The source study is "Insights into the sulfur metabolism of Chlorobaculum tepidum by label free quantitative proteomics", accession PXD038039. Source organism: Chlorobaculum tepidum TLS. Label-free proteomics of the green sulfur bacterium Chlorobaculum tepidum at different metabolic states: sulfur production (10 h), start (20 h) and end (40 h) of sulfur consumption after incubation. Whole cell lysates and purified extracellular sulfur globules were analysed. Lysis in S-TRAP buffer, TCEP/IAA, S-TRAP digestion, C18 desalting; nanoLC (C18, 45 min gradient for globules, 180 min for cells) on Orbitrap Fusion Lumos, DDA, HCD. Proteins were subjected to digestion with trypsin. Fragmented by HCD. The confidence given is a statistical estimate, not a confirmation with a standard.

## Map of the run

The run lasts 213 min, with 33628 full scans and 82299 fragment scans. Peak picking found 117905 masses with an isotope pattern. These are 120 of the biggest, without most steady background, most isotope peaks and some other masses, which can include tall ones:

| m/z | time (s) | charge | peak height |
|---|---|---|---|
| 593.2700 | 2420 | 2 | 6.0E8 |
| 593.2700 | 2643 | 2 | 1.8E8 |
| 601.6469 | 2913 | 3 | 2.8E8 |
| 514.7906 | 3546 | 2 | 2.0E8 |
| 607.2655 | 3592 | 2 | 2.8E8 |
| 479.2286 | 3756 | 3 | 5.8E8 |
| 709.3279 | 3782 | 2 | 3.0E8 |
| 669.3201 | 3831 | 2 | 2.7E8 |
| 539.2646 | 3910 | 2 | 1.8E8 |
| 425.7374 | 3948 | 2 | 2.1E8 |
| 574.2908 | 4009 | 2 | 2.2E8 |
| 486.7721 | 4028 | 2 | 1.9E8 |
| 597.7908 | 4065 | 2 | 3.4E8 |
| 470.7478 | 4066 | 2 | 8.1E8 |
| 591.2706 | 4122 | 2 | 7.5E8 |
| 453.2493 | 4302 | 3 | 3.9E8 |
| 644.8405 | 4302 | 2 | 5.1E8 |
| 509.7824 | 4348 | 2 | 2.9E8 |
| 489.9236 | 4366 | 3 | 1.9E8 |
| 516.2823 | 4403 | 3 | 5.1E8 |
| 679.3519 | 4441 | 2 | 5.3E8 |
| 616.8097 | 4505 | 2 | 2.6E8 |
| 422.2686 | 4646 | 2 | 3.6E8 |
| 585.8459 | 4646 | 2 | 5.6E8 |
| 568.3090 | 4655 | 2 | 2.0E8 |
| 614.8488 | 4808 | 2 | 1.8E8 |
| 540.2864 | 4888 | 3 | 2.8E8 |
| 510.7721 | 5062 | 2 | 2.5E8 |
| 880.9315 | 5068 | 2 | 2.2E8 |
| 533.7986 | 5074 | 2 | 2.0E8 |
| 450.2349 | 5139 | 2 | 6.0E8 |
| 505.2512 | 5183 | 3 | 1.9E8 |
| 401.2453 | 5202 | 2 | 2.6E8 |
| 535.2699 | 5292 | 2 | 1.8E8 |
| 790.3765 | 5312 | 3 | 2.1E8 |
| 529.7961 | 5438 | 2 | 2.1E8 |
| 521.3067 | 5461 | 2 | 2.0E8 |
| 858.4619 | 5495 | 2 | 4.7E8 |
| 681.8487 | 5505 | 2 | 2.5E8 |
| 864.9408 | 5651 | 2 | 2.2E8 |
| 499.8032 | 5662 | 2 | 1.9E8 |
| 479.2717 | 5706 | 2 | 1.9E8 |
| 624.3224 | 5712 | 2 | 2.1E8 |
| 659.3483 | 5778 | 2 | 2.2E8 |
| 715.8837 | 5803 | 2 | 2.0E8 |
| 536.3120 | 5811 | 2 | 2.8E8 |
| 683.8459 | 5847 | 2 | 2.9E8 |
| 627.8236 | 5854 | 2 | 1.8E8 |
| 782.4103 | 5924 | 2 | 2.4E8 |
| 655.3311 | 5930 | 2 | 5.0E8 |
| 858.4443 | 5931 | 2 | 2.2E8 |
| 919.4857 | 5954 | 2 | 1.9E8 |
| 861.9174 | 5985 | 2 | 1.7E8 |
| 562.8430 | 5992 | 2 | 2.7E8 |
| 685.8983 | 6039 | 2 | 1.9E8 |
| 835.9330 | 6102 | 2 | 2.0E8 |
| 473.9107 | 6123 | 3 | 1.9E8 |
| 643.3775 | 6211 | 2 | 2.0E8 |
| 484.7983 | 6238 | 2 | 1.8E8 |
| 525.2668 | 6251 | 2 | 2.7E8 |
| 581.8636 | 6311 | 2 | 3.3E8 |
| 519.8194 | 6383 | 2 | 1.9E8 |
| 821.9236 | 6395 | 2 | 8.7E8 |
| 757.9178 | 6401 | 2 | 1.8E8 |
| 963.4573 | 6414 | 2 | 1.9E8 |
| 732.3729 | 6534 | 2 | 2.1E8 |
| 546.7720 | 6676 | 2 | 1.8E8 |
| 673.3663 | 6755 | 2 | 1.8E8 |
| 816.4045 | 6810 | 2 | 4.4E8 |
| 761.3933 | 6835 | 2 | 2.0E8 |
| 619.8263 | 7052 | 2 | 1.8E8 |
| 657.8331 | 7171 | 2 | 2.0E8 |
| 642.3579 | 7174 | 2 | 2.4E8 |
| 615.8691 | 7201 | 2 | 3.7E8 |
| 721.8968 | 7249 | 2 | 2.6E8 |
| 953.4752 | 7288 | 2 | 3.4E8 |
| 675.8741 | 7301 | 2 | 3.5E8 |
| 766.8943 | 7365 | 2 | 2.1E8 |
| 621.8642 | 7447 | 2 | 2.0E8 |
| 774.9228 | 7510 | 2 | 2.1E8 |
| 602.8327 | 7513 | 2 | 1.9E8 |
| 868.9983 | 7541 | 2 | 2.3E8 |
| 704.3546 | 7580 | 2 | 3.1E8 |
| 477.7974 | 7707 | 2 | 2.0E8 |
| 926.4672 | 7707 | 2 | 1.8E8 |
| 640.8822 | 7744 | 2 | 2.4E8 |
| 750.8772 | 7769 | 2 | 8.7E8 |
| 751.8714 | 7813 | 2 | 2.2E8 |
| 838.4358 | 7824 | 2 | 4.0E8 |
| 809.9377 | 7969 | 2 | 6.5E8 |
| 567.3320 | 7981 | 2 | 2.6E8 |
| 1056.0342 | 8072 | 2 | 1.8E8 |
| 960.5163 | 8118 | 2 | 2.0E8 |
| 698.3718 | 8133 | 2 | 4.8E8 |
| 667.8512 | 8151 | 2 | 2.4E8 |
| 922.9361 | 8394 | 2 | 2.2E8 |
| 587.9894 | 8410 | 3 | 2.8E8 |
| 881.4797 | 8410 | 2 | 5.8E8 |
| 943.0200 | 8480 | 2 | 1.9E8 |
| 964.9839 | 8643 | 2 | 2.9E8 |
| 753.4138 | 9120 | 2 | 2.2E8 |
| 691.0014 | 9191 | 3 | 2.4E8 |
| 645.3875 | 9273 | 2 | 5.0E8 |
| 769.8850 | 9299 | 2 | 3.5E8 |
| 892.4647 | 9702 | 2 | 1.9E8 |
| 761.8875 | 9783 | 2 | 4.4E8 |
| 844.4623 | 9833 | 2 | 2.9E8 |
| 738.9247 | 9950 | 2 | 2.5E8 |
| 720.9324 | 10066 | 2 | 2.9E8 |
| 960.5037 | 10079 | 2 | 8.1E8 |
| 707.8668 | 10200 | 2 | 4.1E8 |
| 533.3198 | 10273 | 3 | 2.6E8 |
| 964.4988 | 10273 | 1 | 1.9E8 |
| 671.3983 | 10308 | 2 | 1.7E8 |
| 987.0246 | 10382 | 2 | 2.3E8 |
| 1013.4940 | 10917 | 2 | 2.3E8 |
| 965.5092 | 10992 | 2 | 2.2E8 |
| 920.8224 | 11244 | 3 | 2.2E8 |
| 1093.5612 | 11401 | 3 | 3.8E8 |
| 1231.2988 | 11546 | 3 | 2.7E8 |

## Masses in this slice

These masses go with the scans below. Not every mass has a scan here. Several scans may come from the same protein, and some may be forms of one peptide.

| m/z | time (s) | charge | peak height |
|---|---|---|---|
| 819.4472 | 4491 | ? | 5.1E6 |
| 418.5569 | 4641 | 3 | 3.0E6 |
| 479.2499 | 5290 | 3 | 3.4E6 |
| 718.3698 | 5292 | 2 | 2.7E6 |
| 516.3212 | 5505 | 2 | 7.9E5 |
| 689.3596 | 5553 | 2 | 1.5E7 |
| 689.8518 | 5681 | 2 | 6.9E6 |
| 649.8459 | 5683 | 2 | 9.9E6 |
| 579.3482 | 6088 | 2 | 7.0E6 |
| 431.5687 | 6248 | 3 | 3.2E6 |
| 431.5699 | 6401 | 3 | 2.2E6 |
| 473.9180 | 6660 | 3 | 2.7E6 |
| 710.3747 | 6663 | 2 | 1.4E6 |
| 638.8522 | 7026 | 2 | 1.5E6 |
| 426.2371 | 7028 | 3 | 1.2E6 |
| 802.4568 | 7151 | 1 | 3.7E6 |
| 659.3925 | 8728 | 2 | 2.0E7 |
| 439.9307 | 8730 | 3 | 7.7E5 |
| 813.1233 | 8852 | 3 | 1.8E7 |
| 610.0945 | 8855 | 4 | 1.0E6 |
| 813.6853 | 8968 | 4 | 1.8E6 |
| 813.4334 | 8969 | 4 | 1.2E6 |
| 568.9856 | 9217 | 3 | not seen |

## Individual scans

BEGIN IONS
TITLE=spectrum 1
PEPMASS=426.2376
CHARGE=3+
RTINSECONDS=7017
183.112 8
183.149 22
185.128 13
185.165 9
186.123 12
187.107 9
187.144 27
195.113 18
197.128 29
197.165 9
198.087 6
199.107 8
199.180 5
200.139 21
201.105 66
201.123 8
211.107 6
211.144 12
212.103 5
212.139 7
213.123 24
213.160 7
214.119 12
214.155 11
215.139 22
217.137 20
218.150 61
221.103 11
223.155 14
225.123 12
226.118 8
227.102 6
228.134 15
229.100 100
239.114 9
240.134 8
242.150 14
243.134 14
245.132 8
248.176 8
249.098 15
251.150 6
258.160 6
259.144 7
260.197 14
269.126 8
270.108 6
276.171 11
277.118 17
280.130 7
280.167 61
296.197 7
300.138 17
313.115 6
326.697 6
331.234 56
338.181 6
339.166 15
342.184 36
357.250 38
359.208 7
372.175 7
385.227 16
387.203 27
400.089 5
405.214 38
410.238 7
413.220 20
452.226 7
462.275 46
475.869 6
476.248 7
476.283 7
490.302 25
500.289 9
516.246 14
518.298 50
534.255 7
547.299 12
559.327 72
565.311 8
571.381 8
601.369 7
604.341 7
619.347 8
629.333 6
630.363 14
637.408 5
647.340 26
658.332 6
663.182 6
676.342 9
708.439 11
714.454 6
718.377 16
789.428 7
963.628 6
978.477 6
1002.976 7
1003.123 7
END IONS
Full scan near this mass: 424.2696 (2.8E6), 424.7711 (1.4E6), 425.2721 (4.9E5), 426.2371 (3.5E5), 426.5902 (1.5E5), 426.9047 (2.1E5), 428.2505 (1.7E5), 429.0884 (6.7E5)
Call: KFEIEAPMIAK (confidence 99%)
Protein: Hydrogenase, putative (CT0474, Q8KF58)
Fragment annotation: 559.327 y5; 218.150 y2; 280.167 y5^2; 331.234 y3; 518.298 b4; 462.275 y4; 405.214 b3; 342.184 int. PMI; 387.203 b3-H2O; 647.340 b5; 490.302 a4; 200.139 y2-H2O; 413.220 int. APMI; 300.138 int. APM; 718.377 b6; 630.363 y6; 276.171 b2; 500.289 b4-H2O; 201.123 y2-NH3; 248.176 a2; 619.347 a5; 372.175 int. EIE; 259.144 b2-NH3; 258.160 b2-H2O; 629.333 b5-H2O

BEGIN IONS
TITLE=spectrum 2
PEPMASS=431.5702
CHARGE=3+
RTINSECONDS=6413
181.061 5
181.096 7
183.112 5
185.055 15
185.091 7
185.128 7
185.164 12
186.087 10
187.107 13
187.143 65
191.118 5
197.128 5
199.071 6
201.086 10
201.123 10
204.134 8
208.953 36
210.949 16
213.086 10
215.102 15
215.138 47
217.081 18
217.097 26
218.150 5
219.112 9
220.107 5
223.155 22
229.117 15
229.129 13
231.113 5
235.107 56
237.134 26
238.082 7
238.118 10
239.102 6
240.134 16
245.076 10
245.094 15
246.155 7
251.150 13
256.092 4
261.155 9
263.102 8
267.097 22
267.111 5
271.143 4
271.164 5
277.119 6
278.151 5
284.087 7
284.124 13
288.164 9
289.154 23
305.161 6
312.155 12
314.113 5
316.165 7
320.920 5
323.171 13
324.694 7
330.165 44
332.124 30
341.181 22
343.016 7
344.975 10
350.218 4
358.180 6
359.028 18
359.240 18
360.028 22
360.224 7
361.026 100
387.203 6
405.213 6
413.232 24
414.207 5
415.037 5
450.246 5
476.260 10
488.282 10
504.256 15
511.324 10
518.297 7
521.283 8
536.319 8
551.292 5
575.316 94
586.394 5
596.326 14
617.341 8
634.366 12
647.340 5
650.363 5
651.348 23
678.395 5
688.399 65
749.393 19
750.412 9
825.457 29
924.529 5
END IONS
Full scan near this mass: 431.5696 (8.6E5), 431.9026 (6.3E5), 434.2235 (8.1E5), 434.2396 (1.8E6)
Relative to scan 1, the neutral mass is about 16.00 Da heavier. The peaks in common include scan 1's b3, b4, b5 and y2. Shifted by that mass, divided by the ion's charge: that scan's y5^2 to 288.164.
Call: KFEIEAPM[Oxidation]IAK (confidence 90%)
Protein: Hydrogenase, putative (CT0474, Q8KF58)
Fragment annotation: 201.123 y2-NH3; 511.324 y5-CH4SO; 288.164 y5^2; 518.297 b4; 387.203 b3-H2O; 405.213 b3; 218.150 y2; 647.340 b5

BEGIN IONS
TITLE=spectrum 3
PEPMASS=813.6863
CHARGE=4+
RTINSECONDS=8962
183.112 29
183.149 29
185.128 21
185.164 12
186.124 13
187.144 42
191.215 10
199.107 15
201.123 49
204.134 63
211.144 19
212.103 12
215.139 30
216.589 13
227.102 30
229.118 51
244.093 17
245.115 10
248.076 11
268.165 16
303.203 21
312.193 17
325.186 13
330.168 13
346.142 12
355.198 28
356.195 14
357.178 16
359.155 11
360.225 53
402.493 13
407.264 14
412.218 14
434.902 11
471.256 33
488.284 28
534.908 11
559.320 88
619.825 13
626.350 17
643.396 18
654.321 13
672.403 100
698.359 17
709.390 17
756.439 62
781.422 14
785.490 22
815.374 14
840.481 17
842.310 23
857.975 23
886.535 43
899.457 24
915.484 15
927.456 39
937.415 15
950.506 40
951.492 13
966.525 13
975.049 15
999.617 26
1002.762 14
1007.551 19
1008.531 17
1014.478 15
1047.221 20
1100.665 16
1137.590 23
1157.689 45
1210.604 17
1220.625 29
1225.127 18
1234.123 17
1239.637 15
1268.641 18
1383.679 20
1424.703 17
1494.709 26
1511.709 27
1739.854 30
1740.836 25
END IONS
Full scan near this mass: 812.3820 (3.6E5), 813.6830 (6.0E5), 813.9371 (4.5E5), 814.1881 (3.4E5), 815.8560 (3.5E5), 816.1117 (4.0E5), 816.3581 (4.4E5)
Call: IDQN[Deamidated]GERIPLTIADSDPEKGTITIIAQGVGK selected as M+1 (confidence 90%)
Protein: Hydrogenase, putative (CT0474, Q8KF58)
Fragment annotation: 672.403 y7; 559.320 y6; 204.134 y2; 756.439 y15^2; 360.225 y4; 229.118 b2; 201.123 a2; 1157.689 y12; 886.535 y9; 187.144 int. LT-CO; 950.506 y19^2; 927.456 b8; 471.256 y5-NH3; 227.102 int. PE; 215.139 int. LT; 1739.854 b16; 1220.625 b11-H2O; 183.149 int. IP-CO; 355.198 int. PEK; 488.284 y5; 999.617 y10; 899.457 a8; 1137.590 b10; 785.490 y8; 185.128 int. IA; 303.203 y3; 211.144 int. IP; 643.396 y13^2; 626.350 int. PEKGTI; 244.093 int. DQ; 312.193 int. PLT; 357.178 b3; 1100.665 y11; 199.107 int. PE-CO; 412.218 int. PEKG; 356.195 int. AQGV; 186.124 y2-H2O; 619.825 b11^2

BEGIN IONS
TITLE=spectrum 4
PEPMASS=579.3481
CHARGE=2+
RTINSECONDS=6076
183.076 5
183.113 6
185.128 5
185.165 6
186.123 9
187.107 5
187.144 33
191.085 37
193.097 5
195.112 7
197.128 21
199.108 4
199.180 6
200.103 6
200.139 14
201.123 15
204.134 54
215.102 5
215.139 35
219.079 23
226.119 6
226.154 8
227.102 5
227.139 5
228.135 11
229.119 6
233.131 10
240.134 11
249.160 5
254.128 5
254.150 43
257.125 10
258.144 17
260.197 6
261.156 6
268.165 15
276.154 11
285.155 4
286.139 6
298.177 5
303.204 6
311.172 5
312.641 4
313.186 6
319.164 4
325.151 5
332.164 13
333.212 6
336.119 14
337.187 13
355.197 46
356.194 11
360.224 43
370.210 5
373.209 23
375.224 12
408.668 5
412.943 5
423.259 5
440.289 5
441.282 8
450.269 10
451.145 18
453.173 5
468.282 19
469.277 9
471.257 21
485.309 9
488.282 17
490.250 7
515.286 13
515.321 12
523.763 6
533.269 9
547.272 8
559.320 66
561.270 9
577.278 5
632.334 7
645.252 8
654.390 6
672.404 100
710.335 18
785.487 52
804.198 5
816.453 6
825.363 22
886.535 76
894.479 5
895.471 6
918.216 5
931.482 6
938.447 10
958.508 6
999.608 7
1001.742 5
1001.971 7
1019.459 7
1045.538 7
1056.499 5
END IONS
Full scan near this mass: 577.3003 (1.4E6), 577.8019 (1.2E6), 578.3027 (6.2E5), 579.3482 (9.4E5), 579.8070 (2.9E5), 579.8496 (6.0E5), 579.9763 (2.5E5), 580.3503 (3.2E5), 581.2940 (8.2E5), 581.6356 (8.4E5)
Call: GTITIIAQGVGK (confidence 99%)
Protein: Hydrogenase, putative (CT0474, Q8KF58)
Fragment annotation: 672.404 y7; 886.535 y9; 559.320 y6; 204.134 y2; 785.487 y8; 355.197 b4-H2O; 254.150 b3-H2O; 360.224 y4; 215.139 int. TI; 187.144 int. TI-CO; 373.209 b4; 471.257 y5-NH3; 197.128 int. TI-H2O; 468.282 b5-H2O; 488.282 y5; 356.194 int. AQGV; 257.125 int. AQG; 186.123 y2-H2O; 313.186 int. IAQ; 303.204 y3; 200.103 int. AQ; 370.210 int. IAQG; 187.107 y2-NH3; 185.128 int. IA; 285.155 int. QGV

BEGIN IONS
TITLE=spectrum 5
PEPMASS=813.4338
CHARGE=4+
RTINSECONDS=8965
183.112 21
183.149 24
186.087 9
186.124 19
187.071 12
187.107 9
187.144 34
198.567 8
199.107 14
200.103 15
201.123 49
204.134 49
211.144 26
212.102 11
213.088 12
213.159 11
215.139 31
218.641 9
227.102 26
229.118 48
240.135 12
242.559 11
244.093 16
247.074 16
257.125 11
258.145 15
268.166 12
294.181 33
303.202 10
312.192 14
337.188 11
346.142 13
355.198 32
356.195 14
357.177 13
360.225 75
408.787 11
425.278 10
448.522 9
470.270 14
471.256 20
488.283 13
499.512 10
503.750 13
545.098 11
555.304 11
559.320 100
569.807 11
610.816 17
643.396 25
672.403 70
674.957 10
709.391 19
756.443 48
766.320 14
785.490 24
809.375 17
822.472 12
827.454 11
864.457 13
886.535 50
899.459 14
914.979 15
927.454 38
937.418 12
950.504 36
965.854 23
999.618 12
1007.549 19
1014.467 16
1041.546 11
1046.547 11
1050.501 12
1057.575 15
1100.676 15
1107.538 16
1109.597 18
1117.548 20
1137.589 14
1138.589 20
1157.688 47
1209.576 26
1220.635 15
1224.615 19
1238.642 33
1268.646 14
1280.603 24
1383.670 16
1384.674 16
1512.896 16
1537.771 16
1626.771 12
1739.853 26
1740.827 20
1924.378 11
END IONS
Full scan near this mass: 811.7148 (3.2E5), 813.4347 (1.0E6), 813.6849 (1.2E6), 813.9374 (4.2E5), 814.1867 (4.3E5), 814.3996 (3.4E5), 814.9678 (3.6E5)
Compared with scan 4, this peptide measures about 2093.02 Da heavier. Shared peaks include that scan's y2, y3, y4, y5, y6, y7, y8 and y9.
Call: IDQN[Deamidated]GERIPLTIADSDPEKGTITIIAQGVGK (confidence 90%)
Protein: Hydrogenase, putative (CT0474, Q8KF58)
Fragment annotation: 559.320 y6; 360.225 y4; 672.403 y7; 886.535 y9; 204.134 y2; 201.123 a2; 229.118 b2; 756.443 y15^2; 1157.688 y12; 927.454 b8; 950.504 y19^2; 187.144 int. LT-CO; 294.181 int. PLT-H2O; 1238.642 b11; 355.198 int. PEK; 215.139 int. LT; 227.102 int. PE; 1739.853 b16; 211.144 int. IP; 643.396 y13^2; 183.149 int. IP-CO; 785.490 y8; 471.256 y5-NH3; 1117.548 b21-H2O^2; 1138.589 b10 iso1; 186.124 y2-H2O; 1224.615 b23-H2O^2; 1109.597 a10; 610.816 b11-H2O^2; 244.093 int. DQ; 1100.676 y11; 1057.575 y21^2; 914.979 y18^2; 200.103 int. AQ; 1220.635 b11-H2O; 258.145 int. EK; 199.107 int. PE-CO; 312.192 int. PLT; 356.195 int. AQGV; 1137.589 b10; 899.459 a8; 503.750 b9-H2O^2; 488.283 y5; 357.177 b3; 187.071 int. GE; 213.088 int. DP; 999.618 y10; 240.135 int. EK-H2O; 337.188 int. PEK-H2O; 1046.547 y30^3; 257.125 int. AQG; 303.202 y3; 425.278 int. IPLT; 187.107 y2-NH3; 186.087 int. QG

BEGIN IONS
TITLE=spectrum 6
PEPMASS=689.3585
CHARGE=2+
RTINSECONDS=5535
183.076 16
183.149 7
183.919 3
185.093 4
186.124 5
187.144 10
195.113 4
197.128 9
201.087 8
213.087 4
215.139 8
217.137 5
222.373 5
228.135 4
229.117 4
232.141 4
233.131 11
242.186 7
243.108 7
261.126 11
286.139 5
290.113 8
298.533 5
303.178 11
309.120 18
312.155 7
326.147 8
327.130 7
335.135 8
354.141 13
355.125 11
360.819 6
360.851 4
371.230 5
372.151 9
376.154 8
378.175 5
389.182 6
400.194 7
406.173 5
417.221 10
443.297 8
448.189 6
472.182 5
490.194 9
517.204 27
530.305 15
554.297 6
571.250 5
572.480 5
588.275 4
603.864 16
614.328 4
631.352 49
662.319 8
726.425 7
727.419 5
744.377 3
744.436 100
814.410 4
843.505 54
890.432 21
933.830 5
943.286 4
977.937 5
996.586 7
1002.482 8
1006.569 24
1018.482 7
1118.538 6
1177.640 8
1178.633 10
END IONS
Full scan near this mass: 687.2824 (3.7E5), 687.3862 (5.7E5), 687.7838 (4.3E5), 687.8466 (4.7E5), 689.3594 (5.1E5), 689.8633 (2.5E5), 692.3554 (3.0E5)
Call: EAGNYVITINGAR (confidence 99%)
Protein: Hydrogenase, putative (CT0474, Q8KF58)
Fragment annotation: 744.436 y7; 843.505 y8; 631.352 y6; 517.204 b5-H2O; 1006.569 y9; 183.076 b2-H2O; 530.305 y5; 354.141 b4-H2O; 355.125 b4-NH3; 303.178 y3; 1178.633 y11 iso1; 187.144 int. IT-CO; 417.221 y4; 197.128 int. IT-H2O; 372.151 b4; 1177.640 y11; 215.139 int. IT; 335.135 int. GNY; 201.087 b2; 726.425 y7-H2O; 400.194 y4-NH3; 243.108 int. AGN; 406.173 int. AGNY; 614.328 y6-NH3; 228.135 int. IN

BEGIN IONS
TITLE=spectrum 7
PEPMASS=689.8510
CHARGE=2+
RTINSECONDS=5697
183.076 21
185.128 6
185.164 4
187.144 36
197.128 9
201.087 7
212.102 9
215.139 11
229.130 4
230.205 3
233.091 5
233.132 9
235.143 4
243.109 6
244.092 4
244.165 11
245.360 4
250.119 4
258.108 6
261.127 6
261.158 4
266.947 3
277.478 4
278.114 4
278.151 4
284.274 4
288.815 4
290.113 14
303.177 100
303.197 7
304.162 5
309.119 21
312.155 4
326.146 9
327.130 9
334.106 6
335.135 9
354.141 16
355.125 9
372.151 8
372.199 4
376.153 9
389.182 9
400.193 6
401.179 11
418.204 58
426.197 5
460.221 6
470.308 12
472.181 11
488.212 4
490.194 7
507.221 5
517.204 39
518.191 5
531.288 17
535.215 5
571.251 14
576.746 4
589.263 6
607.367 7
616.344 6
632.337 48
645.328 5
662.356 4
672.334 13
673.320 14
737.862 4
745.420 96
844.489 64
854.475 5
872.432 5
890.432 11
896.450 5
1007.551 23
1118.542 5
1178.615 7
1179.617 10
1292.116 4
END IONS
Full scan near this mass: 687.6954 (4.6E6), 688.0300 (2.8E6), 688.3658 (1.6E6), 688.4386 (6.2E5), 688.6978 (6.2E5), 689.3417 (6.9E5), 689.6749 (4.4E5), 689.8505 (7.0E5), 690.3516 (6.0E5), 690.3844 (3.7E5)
Compared with scan 6, this peptide measures about 0.98 Da heavier. The peaks in common include scan 6's b2, b4 and y3. Moved by the same mass: scan 6's y4 to 418.204, y5 to 531.288, y6 to 632.337, y7 to 745.420, y8 to 844.489.
Call: EAGNYVITIN[Deamidated]GAR (confidence 98%)
Protein: Hydrogenase, putative (CT0474, Q8KF58)
Fragment annotation: 303.177 y3; 745.420 y7; 844.489 y8; 418.204 y4; 632.337 y6; 517.204 b5-H2O; 187.144 int. IT-CO; 1007.551 y9; 183.076 b2-H2O; 531.288 y5; 354.141 b4-H2O; 215.139 int. IT; 401.179 y4-NH3; 1179.617 y11 iso1; 335.135 int. GNY; 355.125 b4-NH3; 197.128 int. IT-H2O; 372.151 b4; 201.087 b2; 1178.615 y11; 243.109 int. AGN; 258.108 b3; 400.193 y4-H2O; 518.191 b5-NH3; 507.221 a5; 535.215 b5; 278.114 int. NY; 229.130 y2-NH3; 250.119 int. NY-CO; 244.092 int. N[Deamidated]GA

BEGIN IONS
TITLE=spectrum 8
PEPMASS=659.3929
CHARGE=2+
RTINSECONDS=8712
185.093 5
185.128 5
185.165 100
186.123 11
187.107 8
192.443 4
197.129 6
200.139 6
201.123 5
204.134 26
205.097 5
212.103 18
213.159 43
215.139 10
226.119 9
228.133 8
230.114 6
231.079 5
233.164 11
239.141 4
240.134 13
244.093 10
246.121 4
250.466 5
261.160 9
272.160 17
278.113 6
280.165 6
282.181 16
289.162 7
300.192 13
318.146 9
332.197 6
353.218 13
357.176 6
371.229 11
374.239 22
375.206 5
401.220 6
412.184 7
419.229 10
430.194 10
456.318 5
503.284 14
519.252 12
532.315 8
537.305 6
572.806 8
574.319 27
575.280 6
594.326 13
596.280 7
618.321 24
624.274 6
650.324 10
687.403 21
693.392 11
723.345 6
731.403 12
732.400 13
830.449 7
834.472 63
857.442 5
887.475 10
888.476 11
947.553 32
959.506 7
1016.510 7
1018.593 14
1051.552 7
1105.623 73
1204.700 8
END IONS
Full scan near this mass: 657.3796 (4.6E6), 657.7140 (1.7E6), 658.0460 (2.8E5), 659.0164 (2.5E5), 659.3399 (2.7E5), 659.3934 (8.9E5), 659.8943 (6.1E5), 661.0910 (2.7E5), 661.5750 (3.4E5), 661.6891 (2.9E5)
Call: IVSAIFLAENIK (confidence 99%)
Protein: Hydrogenase, putative (CT0474, Q8KF58)
Fragment annotation: 185.165 a2; 1105.623 y10; 834.472 y7; 213.159 b2; 947.553 y8; 574.319 y5; 374.239 y3; 687.403 y6; 272.160 int. SAI; 282.181 b3-H2O; 503.284 y4; 1018.593 y9; 353.218 b4-H2O; 300.192 b3; 371.229 b4; 233.164 int. IF-CO; 419.229 int. SAIF; 244.093 int. EN; 261.160 int. IF; 187.107 int. VS; 228.133 int. NI; 1204.700 y11; 200.139 int. NI-CO; 332.197 int. AIF; 357.176 int. ENI; 185.128 int. AI

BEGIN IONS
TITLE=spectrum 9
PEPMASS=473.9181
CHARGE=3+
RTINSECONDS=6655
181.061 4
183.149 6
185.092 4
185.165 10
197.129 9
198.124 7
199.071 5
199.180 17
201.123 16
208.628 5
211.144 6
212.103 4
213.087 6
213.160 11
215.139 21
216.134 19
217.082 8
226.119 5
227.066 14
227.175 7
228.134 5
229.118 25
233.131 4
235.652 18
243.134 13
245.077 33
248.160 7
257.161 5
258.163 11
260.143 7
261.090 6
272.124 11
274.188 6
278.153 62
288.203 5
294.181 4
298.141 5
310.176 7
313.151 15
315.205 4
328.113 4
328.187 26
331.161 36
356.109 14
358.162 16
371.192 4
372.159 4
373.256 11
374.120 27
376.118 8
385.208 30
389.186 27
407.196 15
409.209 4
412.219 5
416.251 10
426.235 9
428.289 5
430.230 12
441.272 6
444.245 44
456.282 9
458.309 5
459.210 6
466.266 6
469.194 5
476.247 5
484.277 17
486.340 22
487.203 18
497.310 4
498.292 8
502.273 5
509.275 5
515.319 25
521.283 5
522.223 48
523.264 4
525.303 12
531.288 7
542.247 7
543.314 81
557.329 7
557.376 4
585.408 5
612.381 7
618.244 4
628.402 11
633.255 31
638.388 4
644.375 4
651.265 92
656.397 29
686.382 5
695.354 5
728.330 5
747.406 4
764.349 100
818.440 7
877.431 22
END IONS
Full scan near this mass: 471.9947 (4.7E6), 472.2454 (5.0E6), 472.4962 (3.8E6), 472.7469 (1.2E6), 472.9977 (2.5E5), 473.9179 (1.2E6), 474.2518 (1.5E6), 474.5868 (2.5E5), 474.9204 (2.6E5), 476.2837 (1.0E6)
Call: SKDLVILEDEMK (confidence 99%)
Protein: Hydrogenase, putative (CT0474, Q8KF58)
Fragment annotation: 764.349 y6; 651.265 y5; 543.314 b5; 278.153 y2; 522.223 y4; 444.245 b4; 331.161 b3; 245.077 int. ED; 633.255 y5-H2O; 656.397 b6; 374.120 int. EDE; 389.186 y3-H2O; 328.187 int. DLV; 515.319 a5; 229.118 int. DL; 877.431 y7; 215.139 int. LE-CO; 216.134 b2; 487.203 int. LEDE; 199.180 int. IL-CO; 201.123 int. DL-CO; 358.162 int. LED; 407.196 y3; 313.151 b3-H2O; 356.109 int. EDE-H2O; 227.066 int. ED-H2O; 243.134 int. LE; 525.303 b5-H2O; 628.402 a6; 213.160 int. LV; 416.251 a4; 185.165 int. LV-CO; 426.235 b4-H2O; 456.282 int. KDLV; 217.082 int. ED-CO; 376.118 int. DEM; 198.124 b2-H2O; 227.175 int. IL; 260.143 y2-H2O; 261.090 int. EM; 441.272 int. DLVI; 638.388 b6-H2O

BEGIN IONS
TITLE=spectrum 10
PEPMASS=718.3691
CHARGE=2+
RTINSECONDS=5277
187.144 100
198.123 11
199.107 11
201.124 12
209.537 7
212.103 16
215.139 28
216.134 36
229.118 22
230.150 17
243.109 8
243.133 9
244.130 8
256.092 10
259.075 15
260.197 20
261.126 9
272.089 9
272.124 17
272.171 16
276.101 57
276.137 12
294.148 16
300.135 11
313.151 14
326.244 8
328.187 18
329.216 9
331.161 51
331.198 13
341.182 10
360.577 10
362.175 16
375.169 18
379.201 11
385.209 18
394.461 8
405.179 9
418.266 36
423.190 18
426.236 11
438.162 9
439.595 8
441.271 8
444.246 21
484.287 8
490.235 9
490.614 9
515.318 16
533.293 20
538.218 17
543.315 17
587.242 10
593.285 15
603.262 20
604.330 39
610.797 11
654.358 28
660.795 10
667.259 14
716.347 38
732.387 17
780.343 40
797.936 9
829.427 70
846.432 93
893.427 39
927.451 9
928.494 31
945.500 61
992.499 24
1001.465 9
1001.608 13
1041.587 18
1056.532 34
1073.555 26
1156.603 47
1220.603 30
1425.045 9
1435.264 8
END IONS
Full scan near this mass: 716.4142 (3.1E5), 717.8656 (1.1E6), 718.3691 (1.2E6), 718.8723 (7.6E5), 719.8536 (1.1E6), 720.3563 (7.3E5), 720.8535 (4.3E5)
Against scan 9, this peptide measures about 15.99 Da heavier. Shared peaks include that scan's b2, b3, b4 and b5. Shifted by that mass: scan 9's y2 to 294.148, y3 to 423.190, y4 to 538.218, y5 to 667.259, y6 to 780.343.
Call: SKDLVILEDEM[Oxidation]K (confidence 99%)
Protein: Hydrogenase, putative (CT0474, Q8KF58)
Fragment annotation: 829.427 y7-CH4SO; 331.161 b3; 1156.603 y10-CH4SO; 780.343 y6; 893.427 y7; 716.347 y6-CH4SO; 216.134 b2; 928.494 y8-CH4SO; 1220.603 y10; 992.499 y8; 444.246 b4; 603.262 y5-CH4SO; 328.187 int. DLV; 423.190 y3; 1041.587 y9-CH4SO; 230.150 y2-CH4SO; 538.218 y4; 543.315 b5; 515.318 a5; 294.148 y2; 667.259 y5; 313.151 b3-H2O; 276.137 y2-H2O; 198.123 b2-H2O; 199.107 b2-NH3; 426.236 b4-H2O; 405.179 y3-H2O; 441.271 int. DLVI; 326.244 int. LVI
Likely interfering peptide: TLM[Oxidation]QVNQADSALK (2+), giving 215.139 b2; 260.197 y2; 362.175 b3; 418.266 y4; 490.235 b4; 533.293 y5; 604.330 y6; 732.387 y7; 846.432 y8; 945.500 y9; 1073.555 y10

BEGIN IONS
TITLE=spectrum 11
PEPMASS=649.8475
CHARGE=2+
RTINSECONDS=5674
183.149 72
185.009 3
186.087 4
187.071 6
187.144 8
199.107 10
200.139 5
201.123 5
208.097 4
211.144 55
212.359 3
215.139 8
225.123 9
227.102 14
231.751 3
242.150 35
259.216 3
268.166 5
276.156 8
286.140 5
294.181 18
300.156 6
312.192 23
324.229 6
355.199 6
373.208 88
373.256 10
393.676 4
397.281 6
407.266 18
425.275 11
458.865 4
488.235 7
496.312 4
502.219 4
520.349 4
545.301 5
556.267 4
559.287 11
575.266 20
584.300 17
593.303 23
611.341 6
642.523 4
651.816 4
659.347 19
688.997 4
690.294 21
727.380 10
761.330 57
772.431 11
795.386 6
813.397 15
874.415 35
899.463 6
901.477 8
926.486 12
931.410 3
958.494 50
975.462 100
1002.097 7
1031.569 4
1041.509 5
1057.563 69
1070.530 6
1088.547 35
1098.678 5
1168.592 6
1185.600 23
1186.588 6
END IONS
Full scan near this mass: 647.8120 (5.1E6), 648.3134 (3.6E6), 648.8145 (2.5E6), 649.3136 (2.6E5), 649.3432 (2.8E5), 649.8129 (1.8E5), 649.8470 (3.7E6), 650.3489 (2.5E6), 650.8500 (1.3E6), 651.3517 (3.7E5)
Call: IPLTIADSDPEK (confidence 99%)
Protein: Hydrogenase, putative (CT0474, Q8KF58)
Fragment annotation: 975.462 y9; 373.208 y3; 183.149 a2; 761.330 y7; 211.144 b2; 874.415 y8; 1088.547 y10; 312.192 int. PLT; 593.303 y11^2; 1185.600 y11; 690.294 y6; 575.266 y5; 294.181 int. PLT-H2O; 407.266 b4-H2O; 584.300 y11-H2O^2; 227.102 int. PE; 926.486 b9; 425.275 b4; 199.107 int. PE-CO; 187.144 int. LT-CO; 215.139 int. LT; 276.156 y2; 488.235 y4; 324.229 b3; 187.071 int. AD; 300.156 int. IAD; 355.199 y3-H2O; 611.341 int. PLTIAD; 397.281 a4; 1070.530 y10-H2O; 520.349 b5-H2O; 496.312 int. PLTIA

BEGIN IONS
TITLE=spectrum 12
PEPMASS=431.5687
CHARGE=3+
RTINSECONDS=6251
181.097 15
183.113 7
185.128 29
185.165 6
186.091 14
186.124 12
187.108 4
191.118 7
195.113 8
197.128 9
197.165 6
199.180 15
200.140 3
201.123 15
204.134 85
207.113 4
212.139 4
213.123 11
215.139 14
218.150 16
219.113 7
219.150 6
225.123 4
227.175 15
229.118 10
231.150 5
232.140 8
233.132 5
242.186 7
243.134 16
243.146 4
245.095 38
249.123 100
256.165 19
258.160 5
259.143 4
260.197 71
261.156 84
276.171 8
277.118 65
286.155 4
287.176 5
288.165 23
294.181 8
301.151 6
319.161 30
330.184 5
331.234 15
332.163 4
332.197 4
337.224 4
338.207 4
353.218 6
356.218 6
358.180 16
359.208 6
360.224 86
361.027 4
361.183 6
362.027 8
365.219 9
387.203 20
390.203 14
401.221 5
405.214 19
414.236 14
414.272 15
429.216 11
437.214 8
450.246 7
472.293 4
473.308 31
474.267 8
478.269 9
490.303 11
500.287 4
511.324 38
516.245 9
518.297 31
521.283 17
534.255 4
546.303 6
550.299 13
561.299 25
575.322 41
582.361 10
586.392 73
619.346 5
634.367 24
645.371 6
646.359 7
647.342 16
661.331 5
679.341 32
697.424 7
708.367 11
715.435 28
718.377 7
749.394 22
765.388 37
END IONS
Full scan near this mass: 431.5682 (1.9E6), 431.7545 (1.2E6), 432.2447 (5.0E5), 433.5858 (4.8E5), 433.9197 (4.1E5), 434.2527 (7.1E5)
Same precursor as scan 2, but 3 min earlier. Shared peaks include that scan's b3, b4, b5, y2 and y5^2.
Call: KFEIEAPM[Oxidation]IAK (confidence 90%)
Protein: Hydrogenase, putative (CT0474, Q8KF58)
Fragment annotation: 575.322 y5; 511.324 y5-CH4SO; 518.297 b4; 288.165 y5^2; 387.203 b3-H2O; 405.214 b3; 256.165 y5-CH4SO^2; 647.342 b5; 218.150 y2; 201.123 y2-NH3; 414.272 y4-CH4SO; 331.234 y3; 490.303 a4; 582.361 y6-CH4SO; 478.269 y4; 276.171 b2; 718.377 b6; 646.359 y6; 258.160 b2-H2O; 619.346 a5; 259.143 b2-NH3; 500.287 b4-H2O; 200.140 y2-H2O
Likely interfering peptide: FELIVGGK (2+), giving 204.134 y2; 261.156 y3; 277.118 b2; 360.224 y4; 390.203 b3; 473.308 y5; 586.392 y6; 715.435 y7

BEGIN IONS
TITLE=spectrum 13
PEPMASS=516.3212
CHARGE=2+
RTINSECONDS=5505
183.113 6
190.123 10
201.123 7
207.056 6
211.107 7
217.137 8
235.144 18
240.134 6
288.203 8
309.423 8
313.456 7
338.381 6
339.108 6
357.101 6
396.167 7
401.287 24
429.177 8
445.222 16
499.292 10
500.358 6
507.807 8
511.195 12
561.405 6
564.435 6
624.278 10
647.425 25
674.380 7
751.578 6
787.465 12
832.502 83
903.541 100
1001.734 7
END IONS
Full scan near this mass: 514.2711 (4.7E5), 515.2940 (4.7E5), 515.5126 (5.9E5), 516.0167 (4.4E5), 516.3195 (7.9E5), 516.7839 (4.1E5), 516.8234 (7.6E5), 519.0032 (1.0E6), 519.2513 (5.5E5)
Call: KAGQFVIIR (confidence 99%)
Protein: Hydrogenase, putative (CT0474, Q8KF58)
Fragment annotation: 903.541 y8; 832.502 y7; 647.425 y5; 401.287 y3; 288.203 y2; 507.807 p-NH3^2; 500.358 y4; 240.134 b3-NH3; 183.113 b2-NH3

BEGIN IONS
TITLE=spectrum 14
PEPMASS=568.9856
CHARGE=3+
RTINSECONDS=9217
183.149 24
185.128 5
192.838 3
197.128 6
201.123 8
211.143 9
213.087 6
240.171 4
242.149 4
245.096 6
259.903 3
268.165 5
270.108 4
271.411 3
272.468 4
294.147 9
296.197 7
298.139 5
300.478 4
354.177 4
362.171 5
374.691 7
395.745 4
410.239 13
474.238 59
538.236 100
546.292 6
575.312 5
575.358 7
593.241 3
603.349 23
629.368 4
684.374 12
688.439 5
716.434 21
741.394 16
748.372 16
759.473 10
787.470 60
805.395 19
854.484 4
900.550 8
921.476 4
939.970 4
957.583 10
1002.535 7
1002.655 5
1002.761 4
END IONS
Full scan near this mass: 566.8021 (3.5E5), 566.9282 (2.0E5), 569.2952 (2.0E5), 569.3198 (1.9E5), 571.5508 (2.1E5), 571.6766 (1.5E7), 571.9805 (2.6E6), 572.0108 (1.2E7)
Call: KIDFVLAIGPIPM[Oxidation]M[Oxidation]K (confidence 99%)
Protein: Hydrogenase, putative (CT0474, Q8KF58)
Fragment annotation: 538.236 y4; 787.470 b7; 474.238 y4-CH4SO; 183.149 int. PI-CO; 603.349 b5; 716.434 b6; 805.395 y7; 741.394 y7-CH4SO; 748.372 y6; 684.374 y6-CH4SO; 957.583 b9; 759.473 a7; 211.143 int. PI; 294.147 y2; 900.550 b8; 374.691 y6^2; 575.358 b11-H2O^2; 245.096 int. PM[Oxidation]; 688.439 a6; 362.171 int. DFV; 268.165 int. IGP; 185.128 int. LA; 854.484 y8-CH4SO; 242.149 int. AIG

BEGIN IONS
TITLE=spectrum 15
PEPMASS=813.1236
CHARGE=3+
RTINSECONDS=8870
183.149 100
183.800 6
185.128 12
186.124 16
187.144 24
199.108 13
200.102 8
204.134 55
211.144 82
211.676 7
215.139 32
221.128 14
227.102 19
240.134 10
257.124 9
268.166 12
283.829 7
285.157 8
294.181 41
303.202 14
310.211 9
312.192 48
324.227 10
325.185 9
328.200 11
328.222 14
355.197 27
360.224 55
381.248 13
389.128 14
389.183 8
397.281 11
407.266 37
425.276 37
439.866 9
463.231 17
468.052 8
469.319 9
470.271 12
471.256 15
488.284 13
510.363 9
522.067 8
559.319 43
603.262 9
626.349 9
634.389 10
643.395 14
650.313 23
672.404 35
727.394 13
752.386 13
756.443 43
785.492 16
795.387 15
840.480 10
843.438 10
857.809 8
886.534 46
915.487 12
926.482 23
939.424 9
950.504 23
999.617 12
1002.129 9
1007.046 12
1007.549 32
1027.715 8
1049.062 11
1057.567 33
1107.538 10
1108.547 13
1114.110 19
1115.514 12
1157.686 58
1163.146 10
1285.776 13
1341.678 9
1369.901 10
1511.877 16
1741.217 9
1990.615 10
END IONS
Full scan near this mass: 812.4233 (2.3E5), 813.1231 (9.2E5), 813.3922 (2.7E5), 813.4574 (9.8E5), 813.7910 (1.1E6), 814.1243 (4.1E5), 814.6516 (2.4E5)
Against scan 11, this peptide measures about 1138.67 Da heavier. Recurring here: scan 11's b2, b3, b4 and b9. Moved by the same mass: that scan's y3 to 1511.877 (y15 here).
Call: IPLTIADSDPEKGTITIIAQGVGK (confidence 99%)
Protein: Hydrogenase, putative (CT0474, Q8KF58)
Fragment annotation: 183.149 a2; 211.144 b2; 1157.686 y12; 360.224 y4; 204.134 y2; 312.192 int. PLT; 886.534 y9; 756.443 y15^2; 559.319 y6; 294.181 int. PLT-H2O; 425.276 b4; 407.266 b4-H2O; 672.404 y7; 1057.567 y21^2; 215.139 int. LT; 355.197 int. PEK; 187.144 int. LT-CO; 950.504 y19^2; 926.482 b9; 1114.110 y22^2; 227.102 int. PE; 186.124 y2-H2O; 1511.877 y15; 785.492 y8; 471.256 y5-NH3; 303.202 y3; 389.128 int. ADSD; 643.395 y13^2; 328.222 int. LTI; 199.108 int. PE-CO; 1285.776 y13; 488.284 y5; 1007.046 y20^2; 185.128 int. IA; 999.617 y10; 397.281 a4; 1049.062 y21-NH3^2; 634.389 y13-H2O^2; 324.227 b3; 310.211 int. LTI-H2O; 626.349 int. PEKGTI; 257.124 int. AQG; 200.102 int. AQ; 285.157 int. QGV

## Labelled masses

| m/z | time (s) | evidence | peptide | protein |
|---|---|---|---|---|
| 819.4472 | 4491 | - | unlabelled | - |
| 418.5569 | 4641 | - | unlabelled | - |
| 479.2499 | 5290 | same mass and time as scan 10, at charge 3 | SKDLVILEDEM[Oxidation]K | Hydrogenase, putative (Q8KF58) |
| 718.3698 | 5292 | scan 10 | SKDLVILEDEM[Oxidation]K | Hydrogenase, putative (Q8KF58) |
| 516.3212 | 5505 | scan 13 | KAGQFVIIR | Hydrogenase, putative (Q8KF58) |
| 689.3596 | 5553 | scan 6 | EAGNYVITINGAR | Hydrogenase, putative (Q8KF58) |
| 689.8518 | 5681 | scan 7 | EAGNYVITIN[Deamidated]GAR | Hydrogenase, putative (Q8KF58) |
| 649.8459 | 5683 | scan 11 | IPLTIADSDPEK | Hydrogenase, putative (Q8KF58) |
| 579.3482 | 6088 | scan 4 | GTITIIAQGVGK | Hydrogenase, putative (Q8KF58) |
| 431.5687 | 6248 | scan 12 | KFEIEAPM[Oxidation]IAK | Hydrogenase, putative (Q8KF58) |
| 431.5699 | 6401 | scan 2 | KFEIEAPM[Oxidation]IAK | Hydrogenase, putative (Q8KF58) |
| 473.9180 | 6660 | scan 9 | SKDLVILEDEMK | Hydrogenase, putative (Q8KF58) |
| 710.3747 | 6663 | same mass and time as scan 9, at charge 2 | SKDLVILEDEMK | Hydrogenase, putative (Q8KF58) |
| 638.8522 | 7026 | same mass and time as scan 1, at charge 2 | KFEIEAPMIAK | Hydrogenase, putative (Q8KF58) |
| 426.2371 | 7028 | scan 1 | KFEIEAPMIAK | Hydrogenase, putative (Q8KF58) |
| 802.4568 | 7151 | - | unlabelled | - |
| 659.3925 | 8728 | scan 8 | IVSAIFLAENIK | Hydrogenase, putative (Q8KF58) |
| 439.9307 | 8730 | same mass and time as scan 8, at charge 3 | IVSAIFLAENIK | Hydrogenase, putative (Q8KF58) |
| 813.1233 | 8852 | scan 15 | IPLTIADSDPEKGTITIIAQGVGK | Hydrogenase, putative (Q8KF58) |
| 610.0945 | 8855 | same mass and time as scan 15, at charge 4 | IPLTIADSDPEKGTITIIAQGVGK | Hydrogenase, putative (Q8KF58) |
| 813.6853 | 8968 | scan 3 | IDQN[Deamidated]GERIPLTIADSDPEKGTITIIAQGVGK selected as M+1 | Hydrogenase, putative (Q8KF58) |
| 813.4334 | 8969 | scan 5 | IDQN[Deamidated]GERIPLTIADSDPEKGTITIIAQGVGK | Hydrogenase, putative (Q8KF58) |
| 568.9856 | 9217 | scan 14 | KIDFVLAIGPIPM[Oxidation]M[Oxidation]K | Hydrogenase, putative (Q8KF58) |

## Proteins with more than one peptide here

- Scans 1, 2, 3, 4, 5, 6, 7, 8, 9, 10, 11, 12, 13, 14 and 15: 10 peptides of Hydrogenase, putative (CT0474, Q8KF58). These scans cover residues 4-26, 29-68, 122-146 and 180-194 of its 281 residues.